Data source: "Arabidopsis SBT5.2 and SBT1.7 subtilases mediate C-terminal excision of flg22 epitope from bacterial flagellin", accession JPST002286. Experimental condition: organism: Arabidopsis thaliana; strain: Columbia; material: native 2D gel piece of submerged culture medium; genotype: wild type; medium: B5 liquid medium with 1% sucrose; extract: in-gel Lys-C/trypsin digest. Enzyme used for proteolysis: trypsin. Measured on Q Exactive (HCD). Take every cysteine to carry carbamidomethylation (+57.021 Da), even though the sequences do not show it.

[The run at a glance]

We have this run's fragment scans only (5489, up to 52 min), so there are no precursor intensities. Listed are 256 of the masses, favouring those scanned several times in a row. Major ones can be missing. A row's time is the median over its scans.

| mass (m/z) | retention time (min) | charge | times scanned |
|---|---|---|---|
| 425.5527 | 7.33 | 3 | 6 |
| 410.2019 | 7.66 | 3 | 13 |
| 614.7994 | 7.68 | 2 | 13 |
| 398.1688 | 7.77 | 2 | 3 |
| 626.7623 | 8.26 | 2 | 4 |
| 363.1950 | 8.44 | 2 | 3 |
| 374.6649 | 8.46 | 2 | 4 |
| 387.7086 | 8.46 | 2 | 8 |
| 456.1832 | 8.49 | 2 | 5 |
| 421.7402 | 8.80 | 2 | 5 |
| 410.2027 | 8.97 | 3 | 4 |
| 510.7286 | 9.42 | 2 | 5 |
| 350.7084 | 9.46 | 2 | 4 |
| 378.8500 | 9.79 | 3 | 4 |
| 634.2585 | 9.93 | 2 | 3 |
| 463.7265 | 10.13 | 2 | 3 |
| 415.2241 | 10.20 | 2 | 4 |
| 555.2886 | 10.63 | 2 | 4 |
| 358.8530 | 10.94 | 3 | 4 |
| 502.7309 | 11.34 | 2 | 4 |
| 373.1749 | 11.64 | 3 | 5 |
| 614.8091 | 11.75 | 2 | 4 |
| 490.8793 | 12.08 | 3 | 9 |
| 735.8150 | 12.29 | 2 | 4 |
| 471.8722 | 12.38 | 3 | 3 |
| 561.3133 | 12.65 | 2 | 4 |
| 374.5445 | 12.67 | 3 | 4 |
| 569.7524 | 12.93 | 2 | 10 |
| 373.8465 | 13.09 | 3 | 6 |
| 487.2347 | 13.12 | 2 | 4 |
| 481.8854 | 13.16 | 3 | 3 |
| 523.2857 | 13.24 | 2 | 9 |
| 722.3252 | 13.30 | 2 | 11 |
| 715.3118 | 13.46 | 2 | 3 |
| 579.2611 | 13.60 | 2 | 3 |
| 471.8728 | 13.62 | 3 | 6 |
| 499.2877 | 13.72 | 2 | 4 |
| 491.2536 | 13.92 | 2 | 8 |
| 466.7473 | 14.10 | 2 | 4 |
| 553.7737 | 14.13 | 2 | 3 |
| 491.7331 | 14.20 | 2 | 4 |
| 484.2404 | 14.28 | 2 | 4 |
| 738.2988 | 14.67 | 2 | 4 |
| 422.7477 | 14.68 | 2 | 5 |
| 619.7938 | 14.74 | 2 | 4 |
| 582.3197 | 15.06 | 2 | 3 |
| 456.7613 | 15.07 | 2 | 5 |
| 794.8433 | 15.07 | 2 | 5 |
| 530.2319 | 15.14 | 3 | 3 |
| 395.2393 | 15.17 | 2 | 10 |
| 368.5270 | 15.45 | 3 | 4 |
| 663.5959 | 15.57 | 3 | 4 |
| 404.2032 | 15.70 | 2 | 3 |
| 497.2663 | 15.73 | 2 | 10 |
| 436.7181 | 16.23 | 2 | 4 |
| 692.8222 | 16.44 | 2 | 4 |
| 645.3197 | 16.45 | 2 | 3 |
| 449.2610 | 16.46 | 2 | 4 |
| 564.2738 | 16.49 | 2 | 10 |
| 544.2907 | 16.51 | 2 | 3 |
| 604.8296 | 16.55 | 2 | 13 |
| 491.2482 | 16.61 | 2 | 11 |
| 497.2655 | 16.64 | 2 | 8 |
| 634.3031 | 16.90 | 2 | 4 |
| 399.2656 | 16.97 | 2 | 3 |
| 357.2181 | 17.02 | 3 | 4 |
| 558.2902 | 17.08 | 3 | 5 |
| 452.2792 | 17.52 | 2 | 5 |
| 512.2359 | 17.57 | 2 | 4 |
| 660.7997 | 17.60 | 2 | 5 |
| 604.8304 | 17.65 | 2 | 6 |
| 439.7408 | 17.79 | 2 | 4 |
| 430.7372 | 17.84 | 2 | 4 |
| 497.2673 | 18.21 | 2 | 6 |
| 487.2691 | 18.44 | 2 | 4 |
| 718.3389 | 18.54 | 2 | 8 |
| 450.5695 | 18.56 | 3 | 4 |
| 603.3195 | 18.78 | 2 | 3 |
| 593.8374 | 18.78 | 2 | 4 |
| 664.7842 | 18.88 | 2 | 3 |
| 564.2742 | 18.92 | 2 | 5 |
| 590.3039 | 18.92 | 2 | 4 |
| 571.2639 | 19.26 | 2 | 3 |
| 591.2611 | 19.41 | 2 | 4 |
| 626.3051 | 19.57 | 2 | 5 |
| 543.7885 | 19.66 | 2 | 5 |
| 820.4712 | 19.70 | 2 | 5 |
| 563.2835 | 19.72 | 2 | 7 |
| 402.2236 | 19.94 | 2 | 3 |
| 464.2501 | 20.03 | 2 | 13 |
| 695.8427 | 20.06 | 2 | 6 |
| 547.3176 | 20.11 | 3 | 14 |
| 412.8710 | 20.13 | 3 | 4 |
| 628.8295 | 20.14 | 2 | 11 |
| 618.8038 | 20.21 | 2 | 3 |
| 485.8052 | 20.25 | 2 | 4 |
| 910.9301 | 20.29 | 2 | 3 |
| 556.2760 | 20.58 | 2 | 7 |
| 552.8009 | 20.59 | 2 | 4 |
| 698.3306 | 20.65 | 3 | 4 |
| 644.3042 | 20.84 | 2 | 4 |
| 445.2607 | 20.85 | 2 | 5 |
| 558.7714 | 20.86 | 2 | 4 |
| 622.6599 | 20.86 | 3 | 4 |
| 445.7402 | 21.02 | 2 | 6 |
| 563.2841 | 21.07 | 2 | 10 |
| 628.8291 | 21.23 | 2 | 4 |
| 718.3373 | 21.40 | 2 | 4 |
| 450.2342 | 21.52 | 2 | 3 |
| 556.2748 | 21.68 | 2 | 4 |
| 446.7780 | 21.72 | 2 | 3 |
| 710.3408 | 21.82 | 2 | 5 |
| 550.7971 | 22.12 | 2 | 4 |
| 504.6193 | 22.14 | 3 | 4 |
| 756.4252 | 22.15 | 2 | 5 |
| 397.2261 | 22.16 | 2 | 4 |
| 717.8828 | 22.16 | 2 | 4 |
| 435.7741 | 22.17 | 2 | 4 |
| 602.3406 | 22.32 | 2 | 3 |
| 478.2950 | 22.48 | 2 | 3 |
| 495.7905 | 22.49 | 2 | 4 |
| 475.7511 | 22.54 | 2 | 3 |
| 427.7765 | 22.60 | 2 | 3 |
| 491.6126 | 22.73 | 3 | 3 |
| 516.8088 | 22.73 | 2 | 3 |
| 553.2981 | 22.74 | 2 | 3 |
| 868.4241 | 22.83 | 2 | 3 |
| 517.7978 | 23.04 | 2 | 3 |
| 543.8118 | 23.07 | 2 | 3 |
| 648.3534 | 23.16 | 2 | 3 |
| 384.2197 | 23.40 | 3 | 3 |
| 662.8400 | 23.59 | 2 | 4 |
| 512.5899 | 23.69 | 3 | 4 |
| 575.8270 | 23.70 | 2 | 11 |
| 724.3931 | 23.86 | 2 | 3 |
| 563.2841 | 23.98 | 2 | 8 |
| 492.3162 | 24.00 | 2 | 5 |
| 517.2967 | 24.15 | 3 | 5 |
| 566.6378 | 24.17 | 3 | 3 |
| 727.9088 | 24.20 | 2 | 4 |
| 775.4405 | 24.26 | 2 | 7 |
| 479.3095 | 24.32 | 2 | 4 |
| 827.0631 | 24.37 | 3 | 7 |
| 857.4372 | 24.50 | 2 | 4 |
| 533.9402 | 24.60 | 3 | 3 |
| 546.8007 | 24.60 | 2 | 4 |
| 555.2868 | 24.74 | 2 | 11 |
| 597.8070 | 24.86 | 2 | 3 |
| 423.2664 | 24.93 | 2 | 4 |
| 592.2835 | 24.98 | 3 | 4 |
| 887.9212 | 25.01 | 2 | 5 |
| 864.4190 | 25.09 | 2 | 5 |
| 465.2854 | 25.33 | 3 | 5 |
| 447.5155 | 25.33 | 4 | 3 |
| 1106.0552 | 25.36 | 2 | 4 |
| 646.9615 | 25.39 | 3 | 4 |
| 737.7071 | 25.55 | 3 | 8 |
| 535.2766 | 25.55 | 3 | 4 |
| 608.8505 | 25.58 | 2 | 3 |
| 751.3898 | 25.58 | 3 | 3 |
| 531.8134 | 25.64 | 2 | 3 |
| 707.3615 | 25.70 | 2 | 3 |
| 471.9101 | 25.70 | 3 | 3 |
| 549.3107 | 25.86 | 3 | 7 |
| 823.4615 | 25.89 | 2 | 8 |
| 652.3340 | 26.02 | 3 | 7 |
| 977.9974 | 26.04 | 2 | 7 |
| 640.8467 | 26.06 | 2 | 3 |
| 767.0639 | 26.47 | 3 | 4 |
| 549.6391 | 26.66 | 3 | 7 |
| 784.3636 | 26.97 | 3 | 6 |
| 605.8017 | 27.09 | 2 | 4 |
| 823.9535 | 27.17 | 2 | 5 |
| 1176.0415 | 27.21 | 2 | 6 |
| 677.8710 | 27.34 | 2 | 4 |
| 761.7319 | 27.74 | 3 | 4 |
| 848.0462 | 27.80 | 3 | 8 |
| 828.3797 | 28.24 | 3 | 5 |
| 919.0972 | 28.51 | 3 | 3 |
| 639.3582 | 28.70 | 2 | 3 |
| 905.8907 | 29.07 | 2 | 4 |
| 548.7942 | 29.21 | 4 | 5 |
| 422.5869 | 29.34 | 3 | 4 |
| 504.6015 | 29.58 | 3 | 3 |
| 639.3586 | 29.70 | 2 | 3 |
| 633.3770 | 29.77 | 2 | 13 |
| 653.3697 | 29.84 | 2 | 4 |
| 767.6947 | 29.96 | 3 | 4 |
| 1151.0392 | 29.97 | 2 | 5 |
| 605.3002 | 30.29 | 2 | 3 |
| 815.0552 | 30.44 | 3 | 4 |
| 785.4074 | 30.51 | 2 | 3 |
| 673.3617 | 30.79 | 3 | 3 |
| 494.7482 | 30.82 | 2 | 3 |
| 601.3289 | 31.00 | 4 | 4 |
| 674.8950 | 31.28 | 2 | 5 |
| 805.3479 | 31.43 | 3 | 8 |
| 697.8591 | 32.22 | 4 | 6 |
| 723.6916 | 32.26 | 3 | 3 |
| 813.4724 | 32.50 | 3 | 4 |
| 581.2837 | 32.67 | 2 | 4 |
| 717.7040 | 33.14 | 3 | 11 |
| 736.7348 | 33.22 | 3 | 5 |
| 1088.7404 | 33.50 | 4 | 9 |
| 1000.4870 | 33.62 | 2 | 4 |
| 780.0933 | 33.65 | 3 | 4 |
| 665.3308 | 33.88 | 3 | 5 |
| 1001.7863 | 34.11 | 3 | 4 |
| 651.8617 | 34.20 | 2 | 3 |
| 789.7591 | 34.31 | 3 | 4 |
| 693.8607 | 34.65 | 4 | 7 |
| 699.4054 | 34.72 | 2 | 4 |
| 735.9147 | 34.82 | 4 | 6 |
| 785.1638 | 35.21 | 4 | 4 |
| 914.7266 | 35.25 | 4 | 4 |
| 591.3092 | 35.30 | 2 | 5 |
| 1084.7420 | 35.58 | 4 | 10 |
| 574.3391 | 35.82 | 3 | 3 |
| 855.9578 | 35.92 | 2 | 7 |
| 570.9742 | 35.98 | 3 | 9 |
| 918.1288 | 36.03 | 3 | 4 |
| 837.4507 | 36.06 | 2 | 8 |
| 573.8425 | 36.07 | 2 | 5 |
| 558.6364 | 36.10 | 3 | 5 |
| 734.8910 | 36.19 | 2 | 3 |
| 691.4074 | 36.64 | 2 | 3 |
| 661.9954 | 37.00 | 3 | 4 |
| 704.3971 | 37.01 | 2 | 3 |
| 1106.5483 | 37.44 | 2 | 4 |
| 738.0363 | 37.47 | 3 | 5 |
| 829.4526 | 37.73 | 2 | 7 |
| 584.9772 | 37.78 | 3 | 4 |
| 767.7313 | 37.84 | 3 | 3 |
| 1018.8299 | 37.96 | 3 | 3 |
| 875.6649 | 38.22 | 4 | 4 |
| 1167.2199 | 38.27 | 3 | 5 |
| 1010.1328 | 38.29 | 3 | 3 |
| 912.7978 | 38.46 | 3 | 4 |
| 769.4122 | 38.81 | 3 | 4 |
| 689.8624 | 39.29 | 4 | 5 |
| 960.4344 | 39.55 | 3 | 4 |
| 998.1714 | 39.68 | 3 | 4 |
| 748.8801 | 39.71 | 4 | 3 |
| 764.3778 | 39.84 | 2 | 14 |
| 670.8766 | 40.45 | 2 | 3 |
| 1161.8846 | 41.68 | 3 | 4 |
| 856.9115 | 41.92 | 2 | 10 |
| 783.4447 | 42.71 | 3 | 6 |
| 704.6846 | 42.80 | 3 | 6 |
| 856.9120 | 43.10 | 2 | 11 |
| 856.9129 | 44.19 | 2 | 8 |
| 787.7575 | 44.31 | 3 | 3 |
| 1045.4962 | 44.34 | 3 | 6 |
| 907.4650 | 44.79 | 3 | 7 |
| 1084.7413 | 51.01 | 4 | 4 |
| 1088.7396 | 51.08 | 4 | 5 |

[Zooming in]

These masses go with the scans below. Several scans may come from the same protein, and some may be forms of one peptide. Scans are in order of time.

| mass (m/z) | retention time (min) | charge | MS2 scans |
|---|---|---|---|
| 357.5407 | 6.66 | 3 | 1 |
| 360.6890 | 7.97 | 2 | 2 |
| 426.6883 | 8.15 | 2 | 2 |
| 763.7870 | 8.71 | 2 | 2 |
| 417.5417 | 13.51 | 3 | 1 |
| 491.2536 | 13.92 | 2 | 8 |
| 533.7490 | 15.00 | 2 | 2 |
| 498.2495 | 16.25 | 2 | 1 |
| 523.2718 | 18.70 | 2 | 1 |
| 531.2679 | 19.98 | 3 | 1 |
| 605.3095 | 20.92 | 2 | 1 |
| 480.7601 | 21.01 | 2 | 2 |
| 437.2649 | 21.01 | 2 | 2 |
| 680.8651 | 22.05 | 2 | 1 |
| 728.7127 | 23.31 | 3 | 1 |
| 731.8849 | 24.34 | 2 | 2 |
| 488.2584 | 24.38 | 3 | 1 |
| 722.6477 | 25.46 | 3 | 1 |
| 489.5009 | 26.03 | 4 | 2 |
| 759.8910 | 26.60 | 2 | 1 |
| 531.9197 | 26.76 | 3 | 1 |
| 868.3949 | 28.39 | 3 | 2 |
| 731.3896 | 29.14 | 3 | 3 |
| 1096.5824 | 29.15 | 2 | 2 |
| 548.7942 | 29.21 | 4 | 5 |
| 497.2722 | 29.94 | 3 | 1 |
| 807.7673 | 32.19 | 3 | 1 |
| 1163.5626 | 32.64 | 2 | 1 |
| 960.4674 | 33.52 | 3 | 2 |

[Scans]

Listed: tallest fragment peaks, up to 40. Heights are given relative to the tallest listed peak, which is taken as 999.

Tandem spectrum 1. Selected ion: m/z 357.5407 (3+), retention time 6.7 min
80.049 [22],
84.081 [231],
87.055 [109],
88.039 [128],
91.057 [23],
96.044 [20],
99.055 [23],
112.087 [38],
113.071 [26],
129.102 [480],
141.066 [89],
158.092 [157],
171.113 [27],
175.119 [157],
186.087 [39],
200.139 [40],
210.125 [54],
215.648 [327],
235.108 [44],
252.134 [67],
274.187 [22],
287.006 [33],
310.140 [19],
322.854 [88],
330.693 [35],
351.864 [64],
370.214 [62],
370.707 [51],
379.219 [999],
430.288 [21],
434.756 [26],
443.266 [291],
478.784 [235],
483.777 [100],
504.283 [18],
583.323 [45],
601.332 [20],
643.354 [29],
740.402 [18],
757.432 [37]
Peak annotations: 175.119 is y1; 430.288 is y3; 215.648 is y3++; 330.693 is y5++; 757.432 is y6; 379.219 is y6++; 443.266 is y7++; 478.784 is y8++; 186.087 is b2; 643.354 is y5-NH3; 370.214 is y6-H2O++; 434.756 is y7-NH3++; 87.055 is a1; 158.092 is a2; 351.864 is precursor-NH3+++; 200.139 is internal-AK; 583.323 is internal-PTEVR; 84.081 is Imm-K-NH3; 112.087 is Imm-R-NH3
Rank 1: NAKPTEVRR
Confidence: 95%
Lower-ranked matches: nothing close

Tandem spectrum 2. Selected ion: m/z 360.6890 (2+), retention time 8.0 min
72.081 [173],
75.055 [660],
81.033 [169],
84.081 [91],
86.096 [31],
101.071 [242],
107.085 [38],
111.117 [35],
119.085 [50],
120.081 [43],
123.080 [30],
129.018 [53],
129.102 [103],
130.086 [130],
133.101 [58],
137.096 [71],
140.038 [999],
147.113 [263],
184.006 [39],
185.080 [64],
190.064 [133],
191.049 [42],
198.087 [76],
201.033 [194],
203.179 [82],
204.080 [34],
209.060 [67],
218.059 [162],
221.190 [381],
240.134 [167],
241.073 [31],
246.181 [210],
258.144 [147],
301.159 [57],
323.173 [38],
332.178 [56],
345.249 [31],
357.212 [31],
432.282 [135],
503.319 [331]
Peak annotations: 147.113 is y1; 246.181 is y2; 345.249 is y3; 432.282 is y4; 503.319 is y5; 332.178 is y6++; 218.059 is b2; 129.102 is y1-H2O; 130.086 is y1-NH3; 323.173 is y6-H2O++; 190.064 is a2; 240.134 is internal-ASV-H2O; 258.144 is internal-ASV; 357.212 is internal-ASVV; 72.081 is Imm-V; 84.081 is Imm-K-NH3
Rank 1: GCASVVK
Confidence: 99%
Lower-ranked matches: nothing close

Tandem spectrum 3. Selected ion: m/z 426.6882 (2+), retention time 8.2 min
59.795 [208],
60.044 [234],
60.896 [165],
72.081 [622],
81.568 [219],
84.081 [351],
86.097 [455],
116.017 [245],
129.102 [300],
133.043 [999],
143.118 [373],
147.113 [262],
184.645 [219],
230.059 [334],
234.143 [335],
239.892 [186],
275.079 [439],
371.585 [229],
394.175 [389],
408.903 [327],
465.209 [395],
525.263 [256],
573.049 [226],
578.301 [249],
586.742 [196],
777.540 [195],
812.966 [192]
Peak annotations: 147.113 is y1; 234.143 is y2; 394.175 is y3; 465.209 is y4; 578.301 is y5; 275.079 is b2; 129.102 is y1-H2O; 133.043 is a1; 60.044 is Imm-S; 84.081 is Imm-K-NH3; 86.097 is Imm-L/I
Rank 1: CNLACSK
Confidence: 99%
Lower-ranked matches: nothing close

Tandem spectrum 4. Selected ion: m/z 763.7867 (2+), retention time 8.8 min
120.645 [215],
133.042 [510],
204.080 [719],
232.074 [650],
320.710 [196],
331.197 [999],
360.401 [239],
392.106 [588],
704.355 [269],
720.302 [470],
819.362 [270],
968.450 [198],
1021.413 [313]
Peak annotations: 331.197 is y3; 720.302 is y6; 819.362 is y7; 1021.413 is y9; 232.074 is b2; 392.106 is b3; 133.042 is a1; 204.080 is a2
Rank 1: CACNSDVNCDPSK
Confidence: 99%
Lower-ranked matches: nothing close

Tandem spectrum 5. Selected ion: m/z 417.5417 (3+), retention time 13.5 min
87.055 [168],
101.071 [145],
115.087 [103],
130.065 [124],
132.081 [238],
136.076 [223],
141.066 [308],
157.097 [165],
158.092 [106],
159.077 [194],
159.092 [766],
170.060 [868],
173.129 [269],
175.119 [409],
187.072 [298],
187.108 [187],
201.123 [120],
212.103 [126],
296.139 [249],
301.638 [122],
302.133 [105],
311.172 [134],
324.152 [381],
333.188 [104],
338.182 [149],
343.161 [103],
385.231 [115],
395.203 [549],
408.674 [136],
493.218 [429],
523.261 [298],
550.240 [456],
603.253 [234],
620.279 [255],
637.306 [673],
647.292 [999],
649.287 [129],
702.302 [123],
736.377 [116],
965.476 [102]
Peak annotations: 175.119 is y1; 338.182 is y2; 395.203 is y3; 523.261 is y4; 637.306 is y5; 736.377 is y6; 965.476 is y9; 187.072 is b2; 343.161 is b4; 158.092 is y1-NH3; 620.279 is y5-NH3; 159.077 is a2; 87.055 is Imm-N; 101.071 is Imm-Q; 136.076 is Imm-Y
Rank 1: ADVGATVNQGYR
Confidence: 99%
Lower-ranked matches: nothing close
Looks chimeric with: WPGCTGR (2+), giving 333.188 is y3; 493.218 is y4; 550.240 is y5; 647.292 is y6

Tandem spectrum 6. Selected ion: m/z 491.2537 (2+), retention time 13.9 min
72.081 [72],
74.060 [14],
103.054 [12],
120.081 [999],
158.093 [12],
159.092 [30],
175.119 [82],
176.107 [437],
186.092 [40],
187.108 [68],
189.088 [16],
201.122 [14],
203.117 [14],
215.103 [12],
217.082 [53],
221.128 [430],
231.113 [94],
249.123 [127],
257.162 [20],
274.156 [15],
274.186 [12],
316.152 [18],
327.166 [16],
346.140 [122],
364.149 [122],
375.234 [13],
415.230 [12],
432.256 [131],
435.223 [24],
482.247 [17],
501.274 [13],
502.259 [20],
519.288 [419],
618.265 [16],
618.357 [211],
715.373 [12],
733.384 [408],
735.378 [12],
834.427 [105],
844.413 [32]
Peak annotations: 175.119 is y1; 274.186 is y2; 375.234 is y3; 432.256 is y4; 519.288 is y5; 618.357 is y6; 733.384 is y7; 834.427 is y8; 249.123 is b2; 364.149 is b3; 158.093 is y1-NH3; 257.162 is y2-NH3; 415.230 is y4-NH3; 501.274 is y5-H2O; 502.259 is y5-NH3; 715.373 is y7-H2O; 231.113 is b2-H2O; 346.140 is b3-H2O; 221.128 is a2; 482.247 is precursor-H2O++; 187.108 is internal-VS; 189.088 is internal-TD-CO; 201.122 is internal-TV; 215.103 is internal-DV; 217.082 is internal-TD; 316.152 is internal-TDV; 72.081 is Imm-V; 74.060 is Imm-T; 120.081 is Imm-F
Rank 1: FTDVSGTVR
Confidence: 99%
Lower-ranked matches: nothing close

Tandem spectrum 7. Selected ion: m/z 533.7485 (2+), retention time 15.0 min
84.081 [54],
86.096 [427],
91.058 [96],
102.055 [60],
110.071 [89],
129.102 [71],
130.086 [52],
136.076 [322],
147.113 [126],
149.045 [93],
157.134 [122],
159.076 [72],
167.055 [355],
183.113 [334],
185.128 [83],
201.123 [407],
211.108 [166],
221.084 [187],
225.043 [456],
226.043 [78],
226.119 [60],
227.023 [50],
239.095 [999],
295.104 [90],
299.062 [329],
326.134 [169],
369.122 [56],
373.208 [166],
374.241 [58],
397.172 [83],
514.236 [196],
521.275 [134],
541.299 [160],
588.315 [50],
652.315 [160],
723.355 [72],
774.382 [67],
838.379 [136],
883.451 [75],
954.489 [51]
Peak annotations: 147.113 is y1; 374.241 is y3; 521.275 is y4; 652.315 is y5; 723.355 is y6; 838.379 is y7; 129.102 is y1-H2O; 130.086 is y1-NH3; 588.315 is y5-CH4SO; 774.382 is y7-CH4SO; 211.108 is b2-H2O; 326.134 is b3-H2O; 397.172 is b4-H2O; 102.055 is a1; 201.123 is a2; 84.081 is Imm-K-NH3; 86.096 is Imm-L/I
Rank 1: EVDAMM(+15.99)NIK
Confidence: 98%
Lower-ranked matches: nothing close

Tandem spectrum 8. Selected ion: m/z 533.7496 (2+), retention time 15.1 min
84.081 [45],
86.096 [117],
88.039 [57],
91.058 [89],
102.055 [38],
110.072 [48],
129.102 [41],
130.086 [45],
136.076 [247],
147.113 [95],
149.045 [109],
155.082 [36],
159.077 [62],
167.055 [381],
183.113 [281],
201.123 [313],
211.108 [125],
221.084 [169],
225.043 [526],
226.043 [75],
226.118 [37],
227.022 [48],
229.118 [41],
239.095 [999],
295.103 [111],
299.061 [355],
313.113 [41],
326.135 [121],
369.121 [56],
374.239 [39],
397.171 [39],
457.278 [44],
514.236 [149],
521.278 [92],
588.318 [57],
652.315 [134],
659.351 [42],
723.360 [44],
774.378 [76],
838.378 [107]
The same precursor as scan 7 and at about the same time. Recurring here: scan 7's y1, y3, y4, y5 and y7.
Peak annotations: 147.113 is y1; 374.239 is y3; 521.278 is y4; 652.315 is y5; 838.378 is y7; 229.118 is b2; 129.102 is y1-H2O; 130.086 is y1-NH3; 457.278 is y4-CH4SO; 588.318 is y5-CH4SO; 659.351 is y6-CH4SO; 774.378 is y7-CH4SO; 211.108 is b2-H2O; 326.135 is b3-H2O; 397.171 is b4-H2O; 102.055 is a1; 201.123 is a2; 84.081 is Imm-K-NH3; 86.096 is Imm-L/I; 88.039 is Imm-D
Rank 1: EVDAMM(+15.99)NIK
Confidence: 95%
Lower-ranked matches: nothing close

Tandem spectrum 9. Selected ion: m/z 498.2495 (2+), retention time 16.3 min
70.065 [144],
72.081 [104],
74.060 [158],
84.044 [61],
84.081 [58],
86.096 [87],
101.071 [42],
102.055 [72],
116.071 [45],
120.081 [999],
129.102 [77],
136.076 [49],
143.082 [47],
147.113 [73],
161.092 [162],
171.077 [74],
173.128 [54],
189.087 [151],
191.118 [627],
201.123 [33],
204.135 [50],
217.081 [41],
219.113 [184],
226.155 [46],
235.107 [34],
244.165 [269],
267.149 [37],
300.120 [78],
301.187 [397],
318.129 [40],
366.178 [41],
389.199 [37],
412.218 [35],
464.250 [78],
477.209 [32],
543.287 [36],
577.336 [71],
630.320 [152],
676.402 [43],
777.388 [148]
Peak annotations: 147.113 is y1; 204.135 is y2; 301.187 is y3; 543.287 is y5; 630.320 is y6; 777.388 is y7; 389.199 is y7++; 219.113 is b2; 366.178 is b3; 129.102 is y1-H2O; 412.218 is y4-NH3; 191.118 is a2; 235.107 is internal-FS; 477.209 is internal-FSNQ; 70.065 is Imm-P; 84.044 is Imm-Q-NH3; 84.081 is Imm-K-NH3; 101.071 is Imm-Q; 120.081 is Imm-F
Rank 1: AFFSNQPGK
Confidence: 99%
Lower-ranked matches: nothing close
Looks chimeric with: TSEVIGYPK (2+), giving 189.087 is b2; 244.165 is y2; 318.129 is b3; 464.250 is y4; 577.336 is y5; 676.402 is y6

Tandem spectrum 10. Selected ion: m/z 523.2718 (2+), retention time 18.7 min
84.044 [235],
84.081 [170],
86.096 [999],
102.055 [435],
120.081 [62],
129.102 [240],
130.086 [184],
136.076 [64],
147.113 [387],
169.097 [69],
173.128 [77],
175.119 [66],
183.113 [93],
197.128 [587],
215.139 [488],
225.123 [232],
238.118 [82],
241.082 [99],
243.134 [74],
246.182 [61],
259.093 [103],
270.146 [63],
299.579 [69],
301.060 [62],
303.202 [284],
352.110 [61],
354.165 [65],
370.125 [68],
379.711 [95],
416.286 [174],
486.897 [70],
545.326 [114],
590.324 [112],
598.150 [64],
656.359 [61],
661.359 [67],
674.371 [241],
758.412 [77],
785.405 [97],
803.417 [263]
Peak annotations: 147.113 is y1; 246.182 is y2; 303.202 is y3; 416.286 is y4; 545.326 is y5; 674.371 is y6; 803.417 is y7; 243.134 is b2; 129.102 is y1-H2O; 130.086 is y1-NH3; 656.359 is y6-H2O; 785.405 is y7-H2O; 225.123 is b2-H2O; 354.165 is b3-H2O; 102.055 is a1; 215.139 is a2; 241.082 is internal-EE-H2O; 259.093 is internal-EE; 84.044 is Imm-E-H2O; 84.081 is Imm-K-NH3; 86.096 is Imm-L/I
Rank 1: ELEEELGVK
Confidence: 99%
Lower-ranked matches: nothing close

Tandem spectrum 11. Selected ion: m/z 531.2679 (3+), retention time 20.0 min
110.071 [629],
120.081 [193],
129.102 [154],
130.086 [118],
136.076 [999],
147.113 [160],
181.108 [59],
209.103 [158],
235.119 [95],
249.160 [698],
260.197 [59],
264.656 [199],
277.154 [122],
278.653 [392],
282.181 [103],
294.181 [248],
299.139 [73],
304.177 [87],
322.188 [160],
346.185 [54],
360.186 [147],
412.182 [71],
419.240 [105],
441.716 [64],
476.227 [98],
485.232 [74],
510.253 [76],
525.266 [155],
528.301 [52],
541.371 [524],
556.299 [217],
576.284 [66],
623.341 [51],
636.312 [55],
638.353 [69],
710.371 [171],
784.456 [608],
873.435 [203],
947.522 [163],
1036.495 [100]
Peak annotations: 147.113 is y1; 294.181 is y2; 510.253 is y4; 623.341 is y5; 710.371 is y6; 873.435 is y7; 1036.495 is y8; 209.103 is b2; 322.188 is b3; 419.240 is b4; 556.299 is b5; 278.653 is b5++; 360.186 is b6++; 441.716 is b7++; 485.232 is b8++; 129.102 is y1-H2O; 130.086 is y1-NH3; 277.154 is y2-NH3; 304.177 is b3-H2O; 476.227 is b8-H2O++; 576.284 is b10-H2O++; 181.108 is a2; 528.301 is a5; 525.266 is precursor-H2O+++; 235.119 is internal-PH; 282.181 is internal-ALP; 110.071 is Imm-H; 120.081 is Imm-F; 136.076 is Imm-Y
Rank 1: HALPHYYSLSEFK
Confidence: 99%
Lower-ranked matches: nothing close

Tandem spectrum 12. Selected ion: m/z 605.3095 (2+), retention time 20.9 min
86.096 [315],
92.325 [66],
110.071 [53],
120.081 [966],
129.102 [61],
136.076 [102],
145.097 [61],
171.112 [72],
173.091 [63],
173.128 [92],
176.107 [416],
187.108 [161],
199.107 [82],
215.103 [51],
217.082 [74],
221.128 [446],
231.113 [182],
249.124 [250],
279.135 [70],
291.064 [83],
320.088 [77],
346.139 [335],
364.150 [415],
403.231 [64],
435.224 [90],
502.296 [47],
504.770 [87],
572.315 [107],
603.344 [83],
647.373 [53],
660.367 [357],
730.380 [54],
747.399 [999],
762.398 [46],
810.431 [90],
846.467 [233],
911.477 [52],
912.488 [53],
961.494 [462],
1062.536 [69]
Compared with scan 6, this peptide measures about 228.11 Da heavier. Recurring here: that scan's b2 and b3. Shifted by that mass: scan 6's y1 to 403.231 (y3 here), y2 to 502.296 (y4 here), y3 to 603.344 (y5 here), y4 to 660.367 (y6 here), y5 to 747.399 (y7 here).
Peak annotations: 403.231 is y3; 502.296 is y4; 603.344 is y5; 660.367 is y6; 747.399 is y7; 846.467 is y8; 961.494 is y9; 1062.536 is y10; 249.124 is b2; 364.150 is b3; 231.113 is b2-H2O; 346.139 is b3-H2O; 221.128 is a2; 187.108 is internal-VS; 215.103 is internal-DV; 217.082 is internal-TD; 86.096 is Imm-L/I; 120.081 is Imm-F
Rank 1: FTDVSGTVRID
Confidence: 99%
Lower-ranked matches: nothing close

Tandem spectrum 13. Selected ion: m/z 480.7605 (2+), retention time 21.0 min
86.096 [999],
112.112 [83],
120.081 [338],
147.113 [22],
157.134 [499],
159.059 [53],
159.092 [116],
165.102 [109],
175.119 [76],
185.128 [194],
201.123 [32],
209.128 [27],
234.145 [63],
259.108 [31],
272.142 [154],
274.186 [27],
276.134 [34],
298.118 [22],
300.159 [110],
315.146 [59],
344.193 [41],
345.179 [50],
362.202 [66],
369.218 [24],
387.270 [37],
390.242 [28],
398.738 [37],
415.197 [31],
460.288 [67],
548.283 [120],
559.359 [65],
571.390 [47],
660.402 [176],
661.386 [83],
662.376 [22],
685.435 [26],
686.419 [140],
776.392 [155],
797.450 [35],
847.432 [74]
Peak annotations: 147.113 is y1; 234.145 is y2; 362.202 is y3; 548.283 is y4; 776.392 is y6; 847.432 is y7; 185.128 is b2; 300.159 is b3; 344.193 is y3-H2O; 345.179 is y3-NH3; 157.134 is a2; 315.146 is internal-WQ; 415.197 is internal-DLW; 86.096 is Imm-L/I; 159.092 is Imm-W
Rank 1: LADLWQSK
Confidence: 99%
Lower-ranked matches: nothing close

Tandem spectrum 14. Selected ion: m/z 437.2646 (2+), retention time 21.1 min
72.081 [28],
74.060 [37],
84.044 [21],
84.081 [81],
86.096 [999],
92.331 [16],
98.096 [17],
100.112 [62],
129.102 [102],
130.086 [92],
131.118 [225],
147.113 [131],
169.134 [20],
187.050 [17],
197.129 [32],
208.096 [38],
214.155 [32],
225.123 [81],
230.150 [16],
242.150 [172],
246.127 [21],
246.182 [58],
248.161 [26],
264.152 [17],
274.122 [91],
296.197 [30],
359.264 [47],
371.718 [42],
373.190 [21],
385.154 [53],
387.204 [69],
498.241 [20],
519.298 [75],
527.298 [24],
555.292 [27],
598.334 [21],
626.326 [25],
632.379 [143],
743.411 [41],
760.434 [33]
Peak annotations: 147.113 is y1; 246.182 is y2; 359.264 is y3; 519.298 is y4; 632.379 is y5; 760.434 is y6; 242.150 is b2; 129.102 is y1-H2O; 130.086 is y1-NH3; 743.411 is y6-NH3; 225.123 is b2-NH3; 498.241 is b4-NH3; 214.155 is a2; 246.127 is internal-IC-CO; 274.122 is internal-IC; 373.190 is internal-CLV; 387.204 is internal-ICL; 72.081 is Imm-V; 84.044 is Imm-Q-NH3; 84.081 is Imm-K-NH3; 86.096 is Imm-L/I
Rank 1: LQICLVK
Confidence: 99%
Lower-ranked matches: nothing close

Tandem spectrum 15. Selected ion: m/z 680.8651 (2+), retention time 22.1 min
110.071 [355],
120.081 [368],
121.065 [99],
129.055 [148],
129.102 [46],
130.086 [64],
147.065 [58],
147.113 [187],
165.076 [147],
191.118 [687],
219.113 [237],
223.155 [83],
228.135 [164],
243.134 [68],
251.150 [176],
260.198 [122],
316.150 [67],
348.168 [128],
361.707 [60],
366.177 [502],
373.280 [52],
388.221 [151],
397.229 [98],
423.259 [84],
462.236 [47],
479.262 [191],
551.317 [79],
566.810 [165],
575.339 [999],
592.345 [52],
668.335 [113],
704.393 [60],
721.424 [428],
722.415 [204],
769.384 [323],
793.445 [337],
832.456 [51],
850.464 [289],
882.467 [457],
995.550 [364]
Peak annotations: 668.335 is y6; 769.384 is y7; 882.467 is y8; 995.550 is y9; 566.810 is y10++; 366.177 is b3; 479.262 is b4; 592.345 is b5; 348.168 is b3-H2O; 110.071 is Imm-H
Rank 1: DIHLLTSSGVYR
Confidence: 90%
Lower-ranked matches: nothing close

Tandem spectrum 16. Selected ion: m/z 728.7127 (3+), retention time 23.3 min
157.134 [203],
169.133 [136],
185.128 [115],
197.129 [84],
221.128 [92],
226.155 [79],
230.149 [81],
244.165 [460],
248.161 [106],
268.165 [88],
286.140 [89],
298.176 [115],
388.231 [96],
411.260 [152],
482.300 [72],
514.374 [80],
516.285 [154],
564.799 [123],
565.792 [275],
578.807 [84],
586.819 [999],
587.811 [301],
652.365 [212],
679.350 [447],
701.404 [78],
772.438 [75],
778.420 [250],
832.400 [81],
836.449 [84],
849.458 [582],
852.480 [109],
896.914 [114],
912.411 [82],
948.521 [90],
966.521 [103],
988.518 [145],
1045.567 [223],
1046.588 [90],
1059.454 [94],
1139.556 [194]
Peak annotations: 388.231 is y3; 516.285 is y4; 679.350 is y5; 778.420 is y6; 849.458 is y7; 948.521 is y8; 1045.567 is y9; 230.149 is b2; 836.449 is b8; 1139.556 is b11; 268.165 is internal-PVA
Rank 1: TKVSSSVFSTDPVAVYQVNR
Confidence: 90%
Lower-ranked matches: nothing close

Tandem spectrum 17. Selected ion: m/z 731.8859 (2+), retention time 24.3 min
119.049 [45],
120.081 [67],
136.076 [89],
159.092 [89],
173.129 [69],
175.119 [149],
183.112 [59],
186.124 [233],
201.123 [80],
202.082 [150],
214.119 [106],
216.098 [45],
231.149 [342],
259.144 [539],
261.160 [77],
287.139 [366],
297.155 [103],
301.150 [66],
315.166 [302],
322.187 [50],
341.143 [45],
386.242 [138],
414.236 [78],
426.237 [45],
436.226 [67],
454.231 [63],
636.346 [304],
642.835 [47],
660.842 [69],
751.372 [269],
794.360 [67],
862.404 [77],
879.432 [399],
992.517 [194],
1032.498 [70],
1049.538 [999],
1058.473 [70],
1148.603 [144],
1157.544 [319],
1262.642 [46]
Peak annotations: 175.119 is y1; 322.187 is y2; 436.226 is y3; 636.346 is y5; 751.372 is y6; 879.432 is y7; 992.517 is y8; 1049.538 is y9; 1148.603 is y10; 1262.642 is y11; 201.123 is b2; 315.166 is b3; 414.236 is b4; 862.404 is y7-NH3; 1032.498 is y9-NH3; 183.112 is b2-H2O; 297.155 is b3-H2O; 454.231 is b5-NH3; 173.129 is a2; 386.242 is a4; 186.124 is internal-NV-CO; 202.082 is internal-SN; 214.119 is internal-NV; 301.150 is internal-SNV; 120.081 is Imm-F
Rank 1: ISNVGLQDSLNFR
Confidence: 99%
Lower-ranked matches: nothing close

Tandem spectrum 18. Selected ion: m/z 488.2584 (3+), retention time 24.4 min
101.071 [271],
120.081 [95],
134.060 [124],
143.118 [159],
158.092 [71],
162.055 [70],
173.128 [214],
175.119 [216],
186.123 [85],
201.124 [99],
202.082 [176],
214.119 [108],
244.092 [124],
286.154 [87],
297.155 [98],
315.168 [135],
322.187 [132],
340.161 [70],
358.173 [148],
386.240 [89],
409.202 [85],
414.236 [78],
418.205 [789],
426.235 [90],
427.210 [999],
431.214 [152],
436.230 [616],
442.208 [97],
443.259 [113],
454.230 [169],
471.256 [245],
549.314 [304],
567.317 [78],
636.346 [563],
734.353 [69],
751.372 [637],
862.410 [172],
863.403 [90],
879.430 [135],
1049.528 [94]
Same neutral mass as scan 17, at another charge and at about the same time. Shared peaks include scan 17's b4, y1, y2, y3, y5, y6, y7 and y9.
Peak annotations: 175.119 is y1; 322.187 is y2; 436.230 is y3; 549.314 is y4; 636.346 is y5; 751.372 is y6; 879.430 is y7; 1049.528 is y9; 201.124 is b2; 315.168 is b3; 414.236 is b4; 471.256 is b5; 158.092 is y1-NH3; 734.353 is y6-NH3; 862.410 is y7-NH3; 431.214 is y7-H2O++; 297.155 is b3-H2O; 454.230 is b5-NH3; 567.317 is b6-NH3; 173.128 is a2; 386.240 is a4; 443.259 is a5; 186.123 is internal-NV-CO; 202.082 is internal-SN; 214.119 is internal-NV; 244.092 is internal-QD; 358.173 is internal-SNVG; 101.071 is Imm-Q; 120.081 is Imm-F
Rank 1: ISNVGLQDSLNFR
Confidence: 99%
Lower-ranked matches: nothing close

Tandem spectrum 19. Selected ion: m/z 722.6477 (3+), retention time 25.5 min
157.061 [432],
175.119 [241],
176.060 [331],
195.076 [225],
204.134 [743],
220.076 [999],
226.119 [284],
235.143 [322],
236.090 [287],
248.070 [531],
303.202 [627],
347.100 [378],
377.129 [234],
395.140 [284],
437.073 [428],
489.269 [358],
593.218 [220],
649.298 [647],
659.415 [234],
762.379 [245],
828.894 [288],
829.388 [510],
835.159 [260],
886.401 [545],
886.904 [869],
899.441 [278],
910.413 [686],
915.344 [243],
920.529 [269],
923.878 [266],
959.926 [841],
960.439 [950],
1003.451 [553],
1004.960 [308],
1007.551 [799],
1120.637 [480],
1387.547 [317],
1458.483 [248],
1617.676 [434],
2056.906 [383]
Peak annotations: 204.134 is y2; 303.202 is y3; 489.269 is y5; 649.298 is y6; 762.379 is y7; 828.894 is y14++; 886.401 is y15++; 959.926 is y16++; 1003.451 is y17++; 248.070 is b2; 395.140 is b3; 377.129 is b3-H2O; 220.076 is a2; 347.100 is internal-CAD; 886.904 is y15++ iso1
Rank 1: CSFDSERPDYFLCADVGK
Confidence: 99%
Lower-ranked matches: nothing close

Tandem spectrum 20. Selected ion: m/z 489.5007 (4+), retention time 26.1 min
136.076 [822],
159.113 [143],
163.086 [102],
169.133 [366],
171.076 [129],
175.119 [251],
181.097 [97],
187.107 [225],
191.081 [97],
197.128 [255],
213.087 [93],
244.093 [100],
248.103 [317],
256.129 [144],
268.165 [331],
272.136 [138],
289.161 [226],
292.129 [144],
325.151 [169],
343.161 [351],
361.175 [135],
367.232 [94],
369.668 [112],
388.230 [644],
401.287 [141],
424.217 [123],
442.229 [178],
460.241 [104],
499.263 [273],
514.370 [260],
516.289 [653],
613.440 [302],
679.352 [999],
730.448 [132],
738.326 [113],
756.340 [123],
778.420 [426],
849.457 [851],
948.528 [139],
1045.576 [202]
Compared with scan 16, this peptide measures about 229.14 Da lighter. The peaks in common include that scan's y3, y4, y5, y6, y7, y8 and y9.
Peak annotations: 175.119 is y1; 289.161 is y2; 388.230 is y3; 516.289 is y4; 679.352 is y5; 778.420 is y6; 849.457 is y7; 948.528 is y8; 1045.576 is y9; 187.107 is b2; 361.175 is b4; 460.241 is b5; 272.136 is y2-NH3; 499.263 is y4-NH3; 256.129 is b3-H2O; 343.161 is b4-H2O; 442.229 is b5-H2O; 159.113 is a2; 169.133 is internal-PV-CO; 197.128 is internal-PV; 213.087 is internal-DP; 268.165 is internal-PVA; 292.129 is internal-YQ; 367.232 is internal-PVAV; 136.076 is Imm-Y
Rank 1: VSSSVFSTDPVAVYQVNR
Confidence: 99%
Lower-ranked matches: nothing close

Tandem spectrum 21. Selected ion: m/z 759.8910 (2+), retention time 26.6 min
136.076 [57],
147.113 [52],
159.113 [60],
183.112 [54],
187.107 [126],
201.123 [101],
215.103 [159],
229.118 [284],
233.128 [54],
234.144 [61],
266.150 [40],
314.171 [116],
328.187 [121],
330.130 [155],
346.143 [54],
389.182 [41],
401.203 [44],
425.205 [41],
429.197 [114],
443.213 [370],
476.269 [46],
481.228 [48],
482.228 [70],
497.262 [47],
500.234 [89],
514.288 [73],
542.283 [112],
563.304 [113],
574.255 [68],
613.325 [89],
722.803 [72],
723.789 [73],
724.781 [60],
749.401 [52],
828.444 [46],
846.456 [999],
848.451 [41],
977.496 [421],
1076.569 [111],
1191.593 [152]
Peak annotations: 147.113 is y1; 234.144 is y2; 476.269 is y4; 563.304 is y5; 749.401 is y7; 846.456 is y8; 977.496 is y9; 1076.569 is y10; 1191.593 is y11; 229.118 is b2; 328.187 is b3; 443.213 is b4; 542.283 is b5; 828.444 is y8-H2O; 425.205 is b4-H2O; 201.123 is a2; 514.288 is a5; 159.113 is internal-SV-CO; 187.107 is internal-SV; 215.103 is internal-DV; 314.171 is internal-VDV; 330.130 is internal-DVD; 346.143 is internal-DVM; 429.197 is internal-DVDV; 500.234 is internal-PSVSE
Rank 1: LDVDVMPSVSEISK
Confidence: 99%
Lower-ranked matches: nothing close

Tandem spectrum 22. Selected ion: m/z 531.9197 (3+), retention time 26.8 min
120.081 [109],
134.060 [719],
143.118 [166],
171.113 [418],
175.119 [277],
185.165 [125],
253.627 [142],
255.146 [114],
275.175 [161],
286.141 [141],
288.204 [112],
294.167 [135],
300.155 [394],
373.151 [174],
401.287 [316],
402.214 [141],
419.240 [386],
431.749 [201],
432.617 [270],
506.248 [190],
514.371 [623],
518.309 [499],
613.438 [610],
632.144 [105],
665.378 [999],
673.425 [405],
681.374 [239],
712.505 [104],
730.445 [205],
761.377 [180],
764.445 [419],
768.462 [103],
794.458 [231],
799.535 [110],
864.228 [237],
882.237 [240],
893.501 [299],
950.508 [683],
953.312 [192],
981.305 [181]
Peak annotations: none
Rank 1: none found

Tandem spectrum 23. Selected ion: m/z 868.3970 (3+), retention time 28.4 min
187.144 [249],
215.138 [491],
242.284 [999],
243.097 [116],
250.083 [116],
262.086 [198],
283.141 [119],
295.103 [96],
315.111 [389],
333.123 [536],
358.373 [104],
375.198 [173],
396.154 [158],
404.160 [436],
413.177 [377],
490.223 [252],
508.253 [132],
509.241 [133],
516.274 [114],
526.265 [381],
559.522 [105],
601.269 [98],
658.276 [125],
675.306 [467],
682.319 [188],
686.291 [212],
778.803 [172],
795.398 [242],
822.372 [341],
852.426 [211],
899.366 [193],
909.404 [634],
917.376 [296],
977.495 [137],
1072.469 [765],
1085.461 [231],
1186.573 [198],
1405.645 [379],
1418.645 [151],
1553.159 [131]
Peak annotations: 375.198 is y3; 490.223 is y4; 675.306 is y6; 822.372 is y7; 909.404 is y8; 1072.469 is y9; 1405.645 is y12; 262.086 is b2; 333.123 is b3; 404.160 is b4; 686.291 is b8; 917.376 is b11; 1085.461 is b13; 1418.645 is b16; 658.276 is y6-NH3; 315.111 is b3-H2O; 899.366 is b11-H2O; 283.141 is internal-APGG
Rank 1: CTAAPGGASSGPALGYIYSFGQDNNK
Confidence: 99%
Lower-ranked matches: nothing close

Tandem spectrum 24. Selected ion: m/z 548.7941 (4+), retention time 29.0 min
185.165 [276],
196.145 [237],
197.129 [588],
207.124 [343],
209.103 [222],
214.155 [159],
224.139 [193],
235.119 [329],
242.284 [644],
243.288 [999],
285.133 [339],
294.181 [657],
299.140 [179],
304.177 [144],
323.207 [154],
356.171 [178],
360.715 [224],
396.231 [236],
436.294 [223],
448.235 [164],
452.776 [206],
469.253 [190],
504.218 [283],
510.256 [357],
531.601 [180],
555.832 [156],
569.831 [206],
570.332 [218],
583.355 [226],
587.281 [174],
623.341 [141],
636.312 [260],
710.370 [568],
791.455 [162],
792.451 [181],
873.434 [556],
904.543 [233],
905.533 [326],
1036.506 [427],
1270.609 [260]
Compared with scan 11, the neutral mass is about 600.37 Da heavier. Recurring here: that scan's y2, y4, y5, y6, y7 and y8.
Peak annotations: 294.181 is y2; 510.256 is y4; 623.341 is y5; 710.370 is y6; 873.434 is y7; 1036.506 is y8; 587.281 is y9++; 1270.609 is y10; 224.139 is b2-H2O; 323.207 is b3-H2O; 436.294 is b4-H2O; 583.355 is b5-H2O; 360.715 is b6-H2O++; 791.455 is b7-H2O; 396.231 is b7-H2O++; 904.543 is b8-H2O; 905.533 is b8-NH3; 452.776 is b8-H2O++; 569.831 is b10-H2O++; 214.155 is a2; 207.124 is internal-PH-CO; 209.103 is internal-HA; 235.119 is internal-PH; 285.133 is internal-FH; 356.171 is internal-FHA; 469.253 is internal-LFHA; 570.332 is b10-H2O++ iso1
Rank 1: QLVLFHALPHYYSLSEFK
Confidence: 90%
Lower-ranked matches: nothing close

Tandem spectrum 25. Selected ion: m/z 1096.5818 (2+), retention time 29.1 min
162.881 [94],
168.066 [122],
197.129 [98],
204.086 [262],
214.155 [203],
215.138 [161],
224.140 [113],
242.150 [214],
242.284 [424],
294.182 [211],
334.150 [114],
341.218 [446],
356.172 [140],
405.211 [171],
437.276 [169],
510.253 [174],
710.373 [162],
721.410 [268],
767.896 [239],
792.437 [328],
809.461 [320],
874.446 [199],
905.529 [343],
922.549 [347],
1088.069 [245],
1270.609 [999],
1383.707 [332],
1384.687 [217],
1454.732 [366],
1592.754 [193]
The same neutral mass as scan 24, in a different charge state and at about the same time. Recurring here: scan 24's y2, y4, y6 and y10.
Peak annotations: 294.182 is y2; 510.253 is y4; 710.373 is y6; 1270.609 is y10; 1383.707 is y11; 1454.732 is y12; 242.150 is b2; 341.218 is b3; 809.461 is b7; 922.549 is b8; 405.211 is y3-H2O; 224.140 is b2-H2O; 437.276 is b4-NH3; 721.410 is b6-NH3; 792.437 is b7-NH3; 905.529 is b8-NH3; 214.155 is a2; 1088.069 is precursor-NH3++; 356.172 is internal-FHA
Rank 1: QLVLFHALPHYYSLSEFK
Confidence: 90%
Lower-ranked matches: nothing close

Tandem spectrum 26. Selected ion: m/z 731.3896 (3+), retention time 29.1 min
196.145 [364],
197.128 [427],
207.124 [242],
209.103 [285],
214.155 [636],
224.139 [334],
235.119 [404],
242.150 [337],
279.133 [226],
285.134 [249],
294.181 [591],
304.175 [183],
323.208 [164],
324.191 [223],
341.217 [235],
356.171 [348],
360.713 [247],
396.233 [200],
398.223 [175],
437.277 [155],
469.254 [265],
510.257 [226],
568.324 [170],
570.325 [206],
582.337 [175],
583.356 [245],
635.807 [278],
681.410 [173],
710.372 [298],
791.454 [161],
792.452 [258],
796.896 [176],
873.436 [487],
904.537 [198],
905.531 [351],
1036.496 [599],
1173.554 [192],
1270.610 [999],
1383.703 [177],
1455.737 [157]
The same neutral mass as scan 24, in a different charge state and at about the same time. The peaks in common include scan 24's y2, y4, y6, y7, y8 and y10.
Peak annotations: 294.181 is y2; 510.257 is y4; 710.372 is y6; 873.436 is y7; 1036.496 is y8; 1173.554 is y9; 1270.610 is y10; 635.807 is y10++; 1383.703 is y11; 242.150 is b2; 341.217 is b3; 224.139 is b2-H2O; 323.208 is b3-H2O; 324.191 is b3-NH3; 437.277 is b4-NH3; 583.356 is b5-H2O; 360.713 is b6-H2O++; 791.454 is b7-H2O; 792.452 is b7-NH3; 396.233 is b7-H2O++; 904.537 is b8-H2O; 905.531 is b8-NH3; 570.325 is b10-NH3++; 214.155 is a2; 207.124 is internal-PH-CO; 209.103 is internal-HA; 235.119 is internal-PH; 285.134 is internal-FH; 356.171 is internal-FHA; 469.254 is internal-LFHA
Rank 1: QLVLFHALPHYYSLSEFK
Confidence: 99%
Lower-ranked matches: nothing close

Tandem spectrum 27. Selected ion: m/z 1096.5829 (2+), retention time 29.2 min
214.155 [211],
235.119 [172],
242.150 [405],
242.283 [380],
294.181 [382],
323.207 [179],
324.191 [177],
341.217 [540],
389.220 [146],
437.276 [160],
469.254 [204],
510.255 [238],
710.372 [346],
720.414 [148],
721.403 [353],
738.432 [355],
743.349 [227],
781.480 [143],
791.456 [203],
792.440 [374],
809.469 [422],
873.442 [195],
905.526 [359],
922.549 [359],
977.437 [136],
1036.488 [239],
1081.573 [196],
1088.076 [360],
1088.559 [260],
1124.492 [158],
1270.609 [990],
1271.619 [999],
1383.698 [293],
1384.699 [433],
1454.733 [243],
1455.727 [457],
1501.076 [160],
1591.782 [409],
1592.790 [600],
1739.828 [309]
Same precursor as scan 25 and at about the same time. Shared peaks include that scan's b7, b8, y2, y4, y6, y10, y11 and y12.
Peak annotations: 294.181 is y2; 510.255 is y4; 710.372 is y6; 873.442 is y7; 1036.488 is y8; 1270.609 is y10; 1383.698 is y11; 1454.733 is y12; 1591.782 is y13; 242.150 is b2; 341.217 is b3; 738.432 is b6; 809.469 is b7; 922.549 is b8; 323.207 is b3-H2O; 324.191 is b3-NH3; 437.276 is b4-NH3; 720.414 is b6-H2O; 721.403 is b6-NH3; 791.456 is b7-H2O; 792.440 is b7-NH3; 905.526 is b8-NH3; 214.155 is a2; 1088.076 is precursor-NH3++; 235.119 is internal-PH; 469.254 is internal-LFHA; 1271.619 is y10 iso1; 1384.699 is y11 iso1; 1592.790 is y13 iso1
Rank 1: QLVLFHALPHYYSLSEFK
Confidence: 99%
Lower-ranked matches: nothing close

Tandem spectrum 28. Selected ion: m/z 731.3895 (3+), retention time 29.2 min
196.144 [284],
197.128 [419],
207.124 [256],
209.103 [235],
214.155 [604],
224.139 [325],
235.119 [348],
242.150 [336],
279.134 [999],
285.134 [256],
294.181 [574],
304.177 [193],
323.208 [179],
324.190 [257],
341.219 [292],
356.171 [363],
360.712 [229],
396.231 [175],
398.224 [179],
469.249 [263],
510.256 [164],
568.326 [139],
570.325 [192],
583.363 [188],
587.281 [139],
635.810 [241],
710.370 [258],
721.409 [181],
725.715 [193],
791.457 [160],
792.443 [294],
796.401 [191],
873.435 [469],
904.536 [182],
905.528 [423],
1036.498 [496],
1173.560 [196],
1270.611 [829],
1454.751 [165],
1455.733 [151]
Same precursor as scan 26 and at about the same time. The peaks in common include scan 26's y2, y4, y6, y7, y8, y9, y10 and y10++.
Peak annotations: 294.181 is y2; 510.256 is y4; 710.370 is y6; 873.435 is y7; 1036.498 is y8; 1173.560 is y9; 587.281 is y9++; 1270.611 is y10; 635.810 is y10++; 796.401 is y13++; 242.150 is b2; 341.219 is b3; 224.139 is b2-H2O; 323.208 is b3-H2O; 324.190 is b3-NH3; 583.363 is b5-H2O; 721.409 is b6-NH3; 360.712 is b6-H2O++; 791.457 is b7-H2O; 792.443 is b7-NH3; 396.231 is b7-H2O++; 904.536 is b8-H2O; 905.528 is b8-NH3; 570.325 is b10-NH3++; 214.155 is a2; 725.715 is precursor-NH3+++; 207.124 is internal-PH-CO; 209.103 is internal-HA; 235.119 is internal-PH; 285.134 is internal-FH; 356.171 is internal-FHA
Rank 1: QLVLFHALPHYYSLSEFK
Confidence: 99%
Lower-ranked matches: nothing close

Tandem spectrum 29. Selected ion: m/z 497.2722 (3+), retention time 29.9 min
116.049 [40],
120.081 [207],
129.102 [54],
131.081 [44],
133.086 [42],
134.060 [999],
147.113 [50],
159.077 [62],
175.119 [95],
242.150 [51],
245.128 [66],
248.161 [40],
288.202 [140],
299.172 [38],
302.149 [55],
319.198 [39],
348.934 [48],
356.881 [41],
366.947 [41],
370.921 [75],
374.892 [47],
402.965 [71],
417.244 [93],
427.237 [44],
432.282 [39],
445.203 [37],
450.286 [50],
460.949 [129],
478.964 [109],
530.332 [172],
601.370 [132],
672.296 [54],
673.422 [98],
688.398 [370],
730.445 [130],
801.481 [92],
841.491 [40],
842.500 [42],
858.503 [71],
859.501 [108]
Peak annotations: 175.119 is y1; 288.202 is y2; 417.244 is y3; 530.332 is y4; 601.370 is y5; 688.398 is y6; 801.481 is y7; 159.077 is b2; 445.203 is b5; 672.296 is b7-NH3; 131.081 is a2; 245.128 is a3; 120.081 is Imm-F
Rank 1: TGNATPFISALELR
Confidence: 99%
Lower-ranked matches: nothing close

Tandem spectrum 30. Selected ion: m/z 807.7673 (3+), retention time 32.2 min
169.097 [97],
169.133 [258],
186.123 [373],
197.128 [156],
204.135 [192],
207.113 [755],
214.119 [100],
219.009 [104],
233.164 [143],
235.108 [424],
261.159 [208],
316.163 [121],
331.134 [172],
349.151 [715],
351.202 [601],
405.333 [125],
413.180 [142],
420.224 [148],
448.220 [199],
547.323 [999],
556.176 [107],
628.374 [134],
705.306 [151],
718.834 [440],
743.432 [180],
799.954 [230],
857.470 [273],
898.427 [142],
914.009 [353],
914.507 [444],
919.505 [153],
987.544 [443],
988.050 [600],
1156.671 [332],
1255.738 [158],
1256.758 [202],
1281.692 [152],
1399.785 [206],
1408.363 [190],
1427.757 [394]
Peak annotations: 204.135 is y2; 351.202 is y3; 547.323 is y5; 1156.671 is y11; 1255.738 is y12; 628.374 is y12++; 799.954 is y15++; 857.470 is y16++; 914.009 is y17++; 987.544 is y18++; 235.108 is b2; 349.151 is b3; 448.220 is b4; 186.123 is y2-H2O; 207.113 is a2; 420.224 is a4; 169.133 is internal-VP-CO; 197.128 is internal-VP; 214.119 is internal-NV; 233.164 is internal-FL-CO; 261.159 is internal-FL; 914.507 is y17++ iso1; 988.050 is y18++ iso1
Rank 1: SFNVFLDNTQVGSRPIVPVFGK
Confidence: 99%
Lower-ranked matches: nothing close

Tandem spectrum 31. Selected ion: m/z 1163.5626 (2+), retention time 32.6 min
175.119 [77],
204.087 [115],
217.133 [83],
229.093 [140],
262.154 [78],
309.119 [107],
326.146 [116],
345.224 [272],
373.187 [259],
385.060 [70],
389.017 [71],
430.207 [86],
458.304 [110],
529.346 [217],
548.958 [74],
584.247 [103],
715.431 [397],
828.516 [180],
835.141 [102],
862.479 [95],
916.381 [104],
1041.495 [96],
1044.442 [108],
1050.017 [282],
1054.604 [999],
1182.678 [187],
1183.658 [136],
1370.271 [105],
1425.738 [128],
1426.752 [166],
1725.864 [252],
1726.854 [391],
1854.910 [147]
Peak annotations: 175.119 is y1; 345.224 is y3; 458.304 is y4; 529.346 is y5; 715.431 is y6; 828.516 is y7; 1054.604 is y9; 1182.678 is y10; 1425.738 is y12; 1725.864 is y15; 229.093 is b2; 326.146 is b3; 309.119 is b3-NH3; 584.247 is b5-NH3; 373.187 is internal-PFQ; 430.207 is internal-PFQG; 1426.752 is y12 iso1; 1726.854 is y15 iso1
Rank 1: NNPFQGNENEQPEIWALGLR
Confidence: 99%
Lower-ranked matches: nothing close

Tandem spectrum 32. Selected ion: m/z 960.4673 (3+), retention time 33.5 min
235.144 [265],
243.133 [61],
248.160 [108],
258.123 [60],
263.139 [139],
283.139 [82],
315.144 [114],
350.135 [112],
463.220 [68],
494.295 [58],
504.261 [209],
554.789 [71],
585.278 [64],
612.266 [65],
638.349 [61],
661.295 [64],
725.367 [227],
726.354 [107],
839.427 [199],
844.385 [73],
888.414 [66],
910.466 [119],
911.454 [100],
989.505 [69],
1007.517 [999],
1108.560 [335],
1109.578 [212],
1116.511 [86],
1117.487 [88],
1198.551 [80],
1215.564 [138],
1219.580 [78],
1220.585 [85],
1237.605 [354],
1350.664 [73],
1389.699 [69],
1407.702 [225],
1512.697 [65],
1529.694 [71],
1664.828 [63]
Peak annotations: 248.160 is y2; 494.295 is y4; 638.349 is y6; 839.427 is y8; 910.466 is y9; 1007.517 is y10; 504.261 is y10++; 1108.560 is y11; 554.789 is y11++; 1237.605 is y12; 1407.702 is y14; 1664.828 is y16; 263.139 is b2; 612.266 is b5; 888.414 is b7; 1116.511 is b10; 1215.564 is b11; 1529.694 is b14; 989.505 is y10-H2O; 1219.580 is y12-H2O; 1220.585 is y12-NH3; 1389.699 is y14-H2O; 1198.551 is b11-NH3; 1512.697 is b14-NH3; 235.144 is a2; 243.133 is internal-IE; 258.123 is internal-WA; 283.139 is internal-PAN; 315.144 is internal-WAG; 350.135 is internal-YAD; 463.220 is internal-YADL
Rank 1: YVYADLYGNGVWAGIETPANSGSFVTK
Confidence: 99%
Lower-ranked matches: nothing close

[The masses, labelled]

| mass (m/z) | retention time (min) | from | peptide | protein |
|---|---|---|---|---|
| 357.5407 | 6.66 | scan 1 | NAKPTEVRR | HIPL1 |
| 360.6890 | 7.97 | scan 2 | GCASVVK | HIPL1 |
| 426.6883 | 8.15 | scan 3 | CNLACSK | HIPL2 |
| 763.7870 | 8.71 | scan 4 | CACNSDVNCDPSK | HIPL2 |
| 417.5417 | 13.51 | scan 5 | ADVGATVNQGYR | IOS1 |
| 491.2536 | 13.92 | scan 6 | FTDVSGTVR | FLA7 |
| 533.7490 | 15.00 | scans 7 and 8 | EVDAMM(+15.99)NIK | IOS1 |
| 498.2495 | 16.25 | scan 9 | AFFSNQPGK | HIPL2 |
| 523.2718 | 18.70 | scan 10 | ELEEELGVK | NUDT3 |
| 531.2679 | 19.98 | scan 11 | HALPHYYSLSEFK | FLA7 |
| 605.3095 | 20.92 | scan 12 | FTDVSGTVRID | FLA7 |
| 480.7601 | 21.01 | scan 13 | LADLWQSK | HIPL1 |
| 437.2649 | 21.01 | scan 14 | LQICLVK | IOS1 (or a close relative) |
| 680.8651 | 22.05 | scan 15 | DIHLLTSSGVYR | HIPL2 |
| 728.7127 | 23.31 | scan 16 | TKVSSSVFSTDPVAVYQVNR | FLA7 |
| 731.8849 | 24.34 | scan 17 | ISNVGLQDSLNFR | hypothetical protein (A0A178WJJ9) |
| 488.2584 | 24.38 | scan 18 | ISNVGLQDSLNFR | hypothetical protein (A0A178WJJ9) |
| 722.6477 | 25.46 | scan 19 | CSFDSERPDYFLCADVGK | HIPL2 |
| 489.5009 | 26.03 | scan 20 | VSSSVFSTDPVAVYQVNR | FLA7 |
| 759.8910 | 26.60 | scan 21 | LDVDVMPSVSEISK | HIPL2 |
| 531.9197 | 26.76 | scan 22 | no label | - |
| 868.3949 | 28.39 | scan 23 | CTAAPGGASSGPALGYIYSFGQDNNK | HIPL2 |
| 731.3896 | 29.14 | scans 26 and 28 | QLVLFHALPHYYSLSEFK | FLA7 |
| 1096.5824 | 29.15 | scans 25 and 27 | QLVLFHALPHYYSLSEFK | FLA7 |
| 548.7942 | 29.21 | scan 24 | QLVLFHALPHYYSLSEFK | FLA7 |
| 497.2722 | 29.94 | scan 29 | TGNATPFISALELR | IOS1 |
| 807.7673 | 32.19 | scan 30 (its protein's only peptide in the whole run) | SFNVFLDNTQVGSRPIVPVFGK | Malectin-like domain-containing protein (A0A654FD87) (rests on one peptide) |
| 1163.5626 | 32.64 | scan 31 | NNPFQGNENEQPEIWALGLR | HIPL2 |
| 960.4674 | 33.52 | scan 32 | YVYADLYGNGVWAGIETPANSGSFVTK | HIPL1 |

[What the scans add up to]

- Scans 1, 2, 13 and 32: 4 peptides of HIPL1 protein (HIPL1, Q9SSG3, Arabidopsis thaliana). These scans cover residues 72-78, 155-162, 348-356 and 558-584 of its 695 residues.
- Scans 3, 4, 9, 15, 19, 21, 23 and 31: 8 peptides of HIPL2 protein (HIPL2, Q94F08, Arabidopsis thaliana). These scans cover residues 226-234, 305-317, 412-425, 437-456, 461-478, 599-636 and 643-649 of its 696 residues.
- Scans 5, 7, 8, 14 and 29: 4 peptides of LRR receptor-like serine/threonine-protein kinase IOS1 (IOS1, Q9C8I6, Arabidopsis thaliana). These scans cover residues 155-175, 195-206 and 365-373 of its 894 residues. 1 of the peptides could also come from a close relative.
- Scans 6, 11, 12, 16, 20, 24, 25, 26, 27 and 28: 6 peptides of Fasciclin-like arabinogalactan protein 7 (FLA7, Q9SJ81, Arabidopsis thaliana). These scans cover residues 112-129, 149-159 and 165-184 of its 254 residues.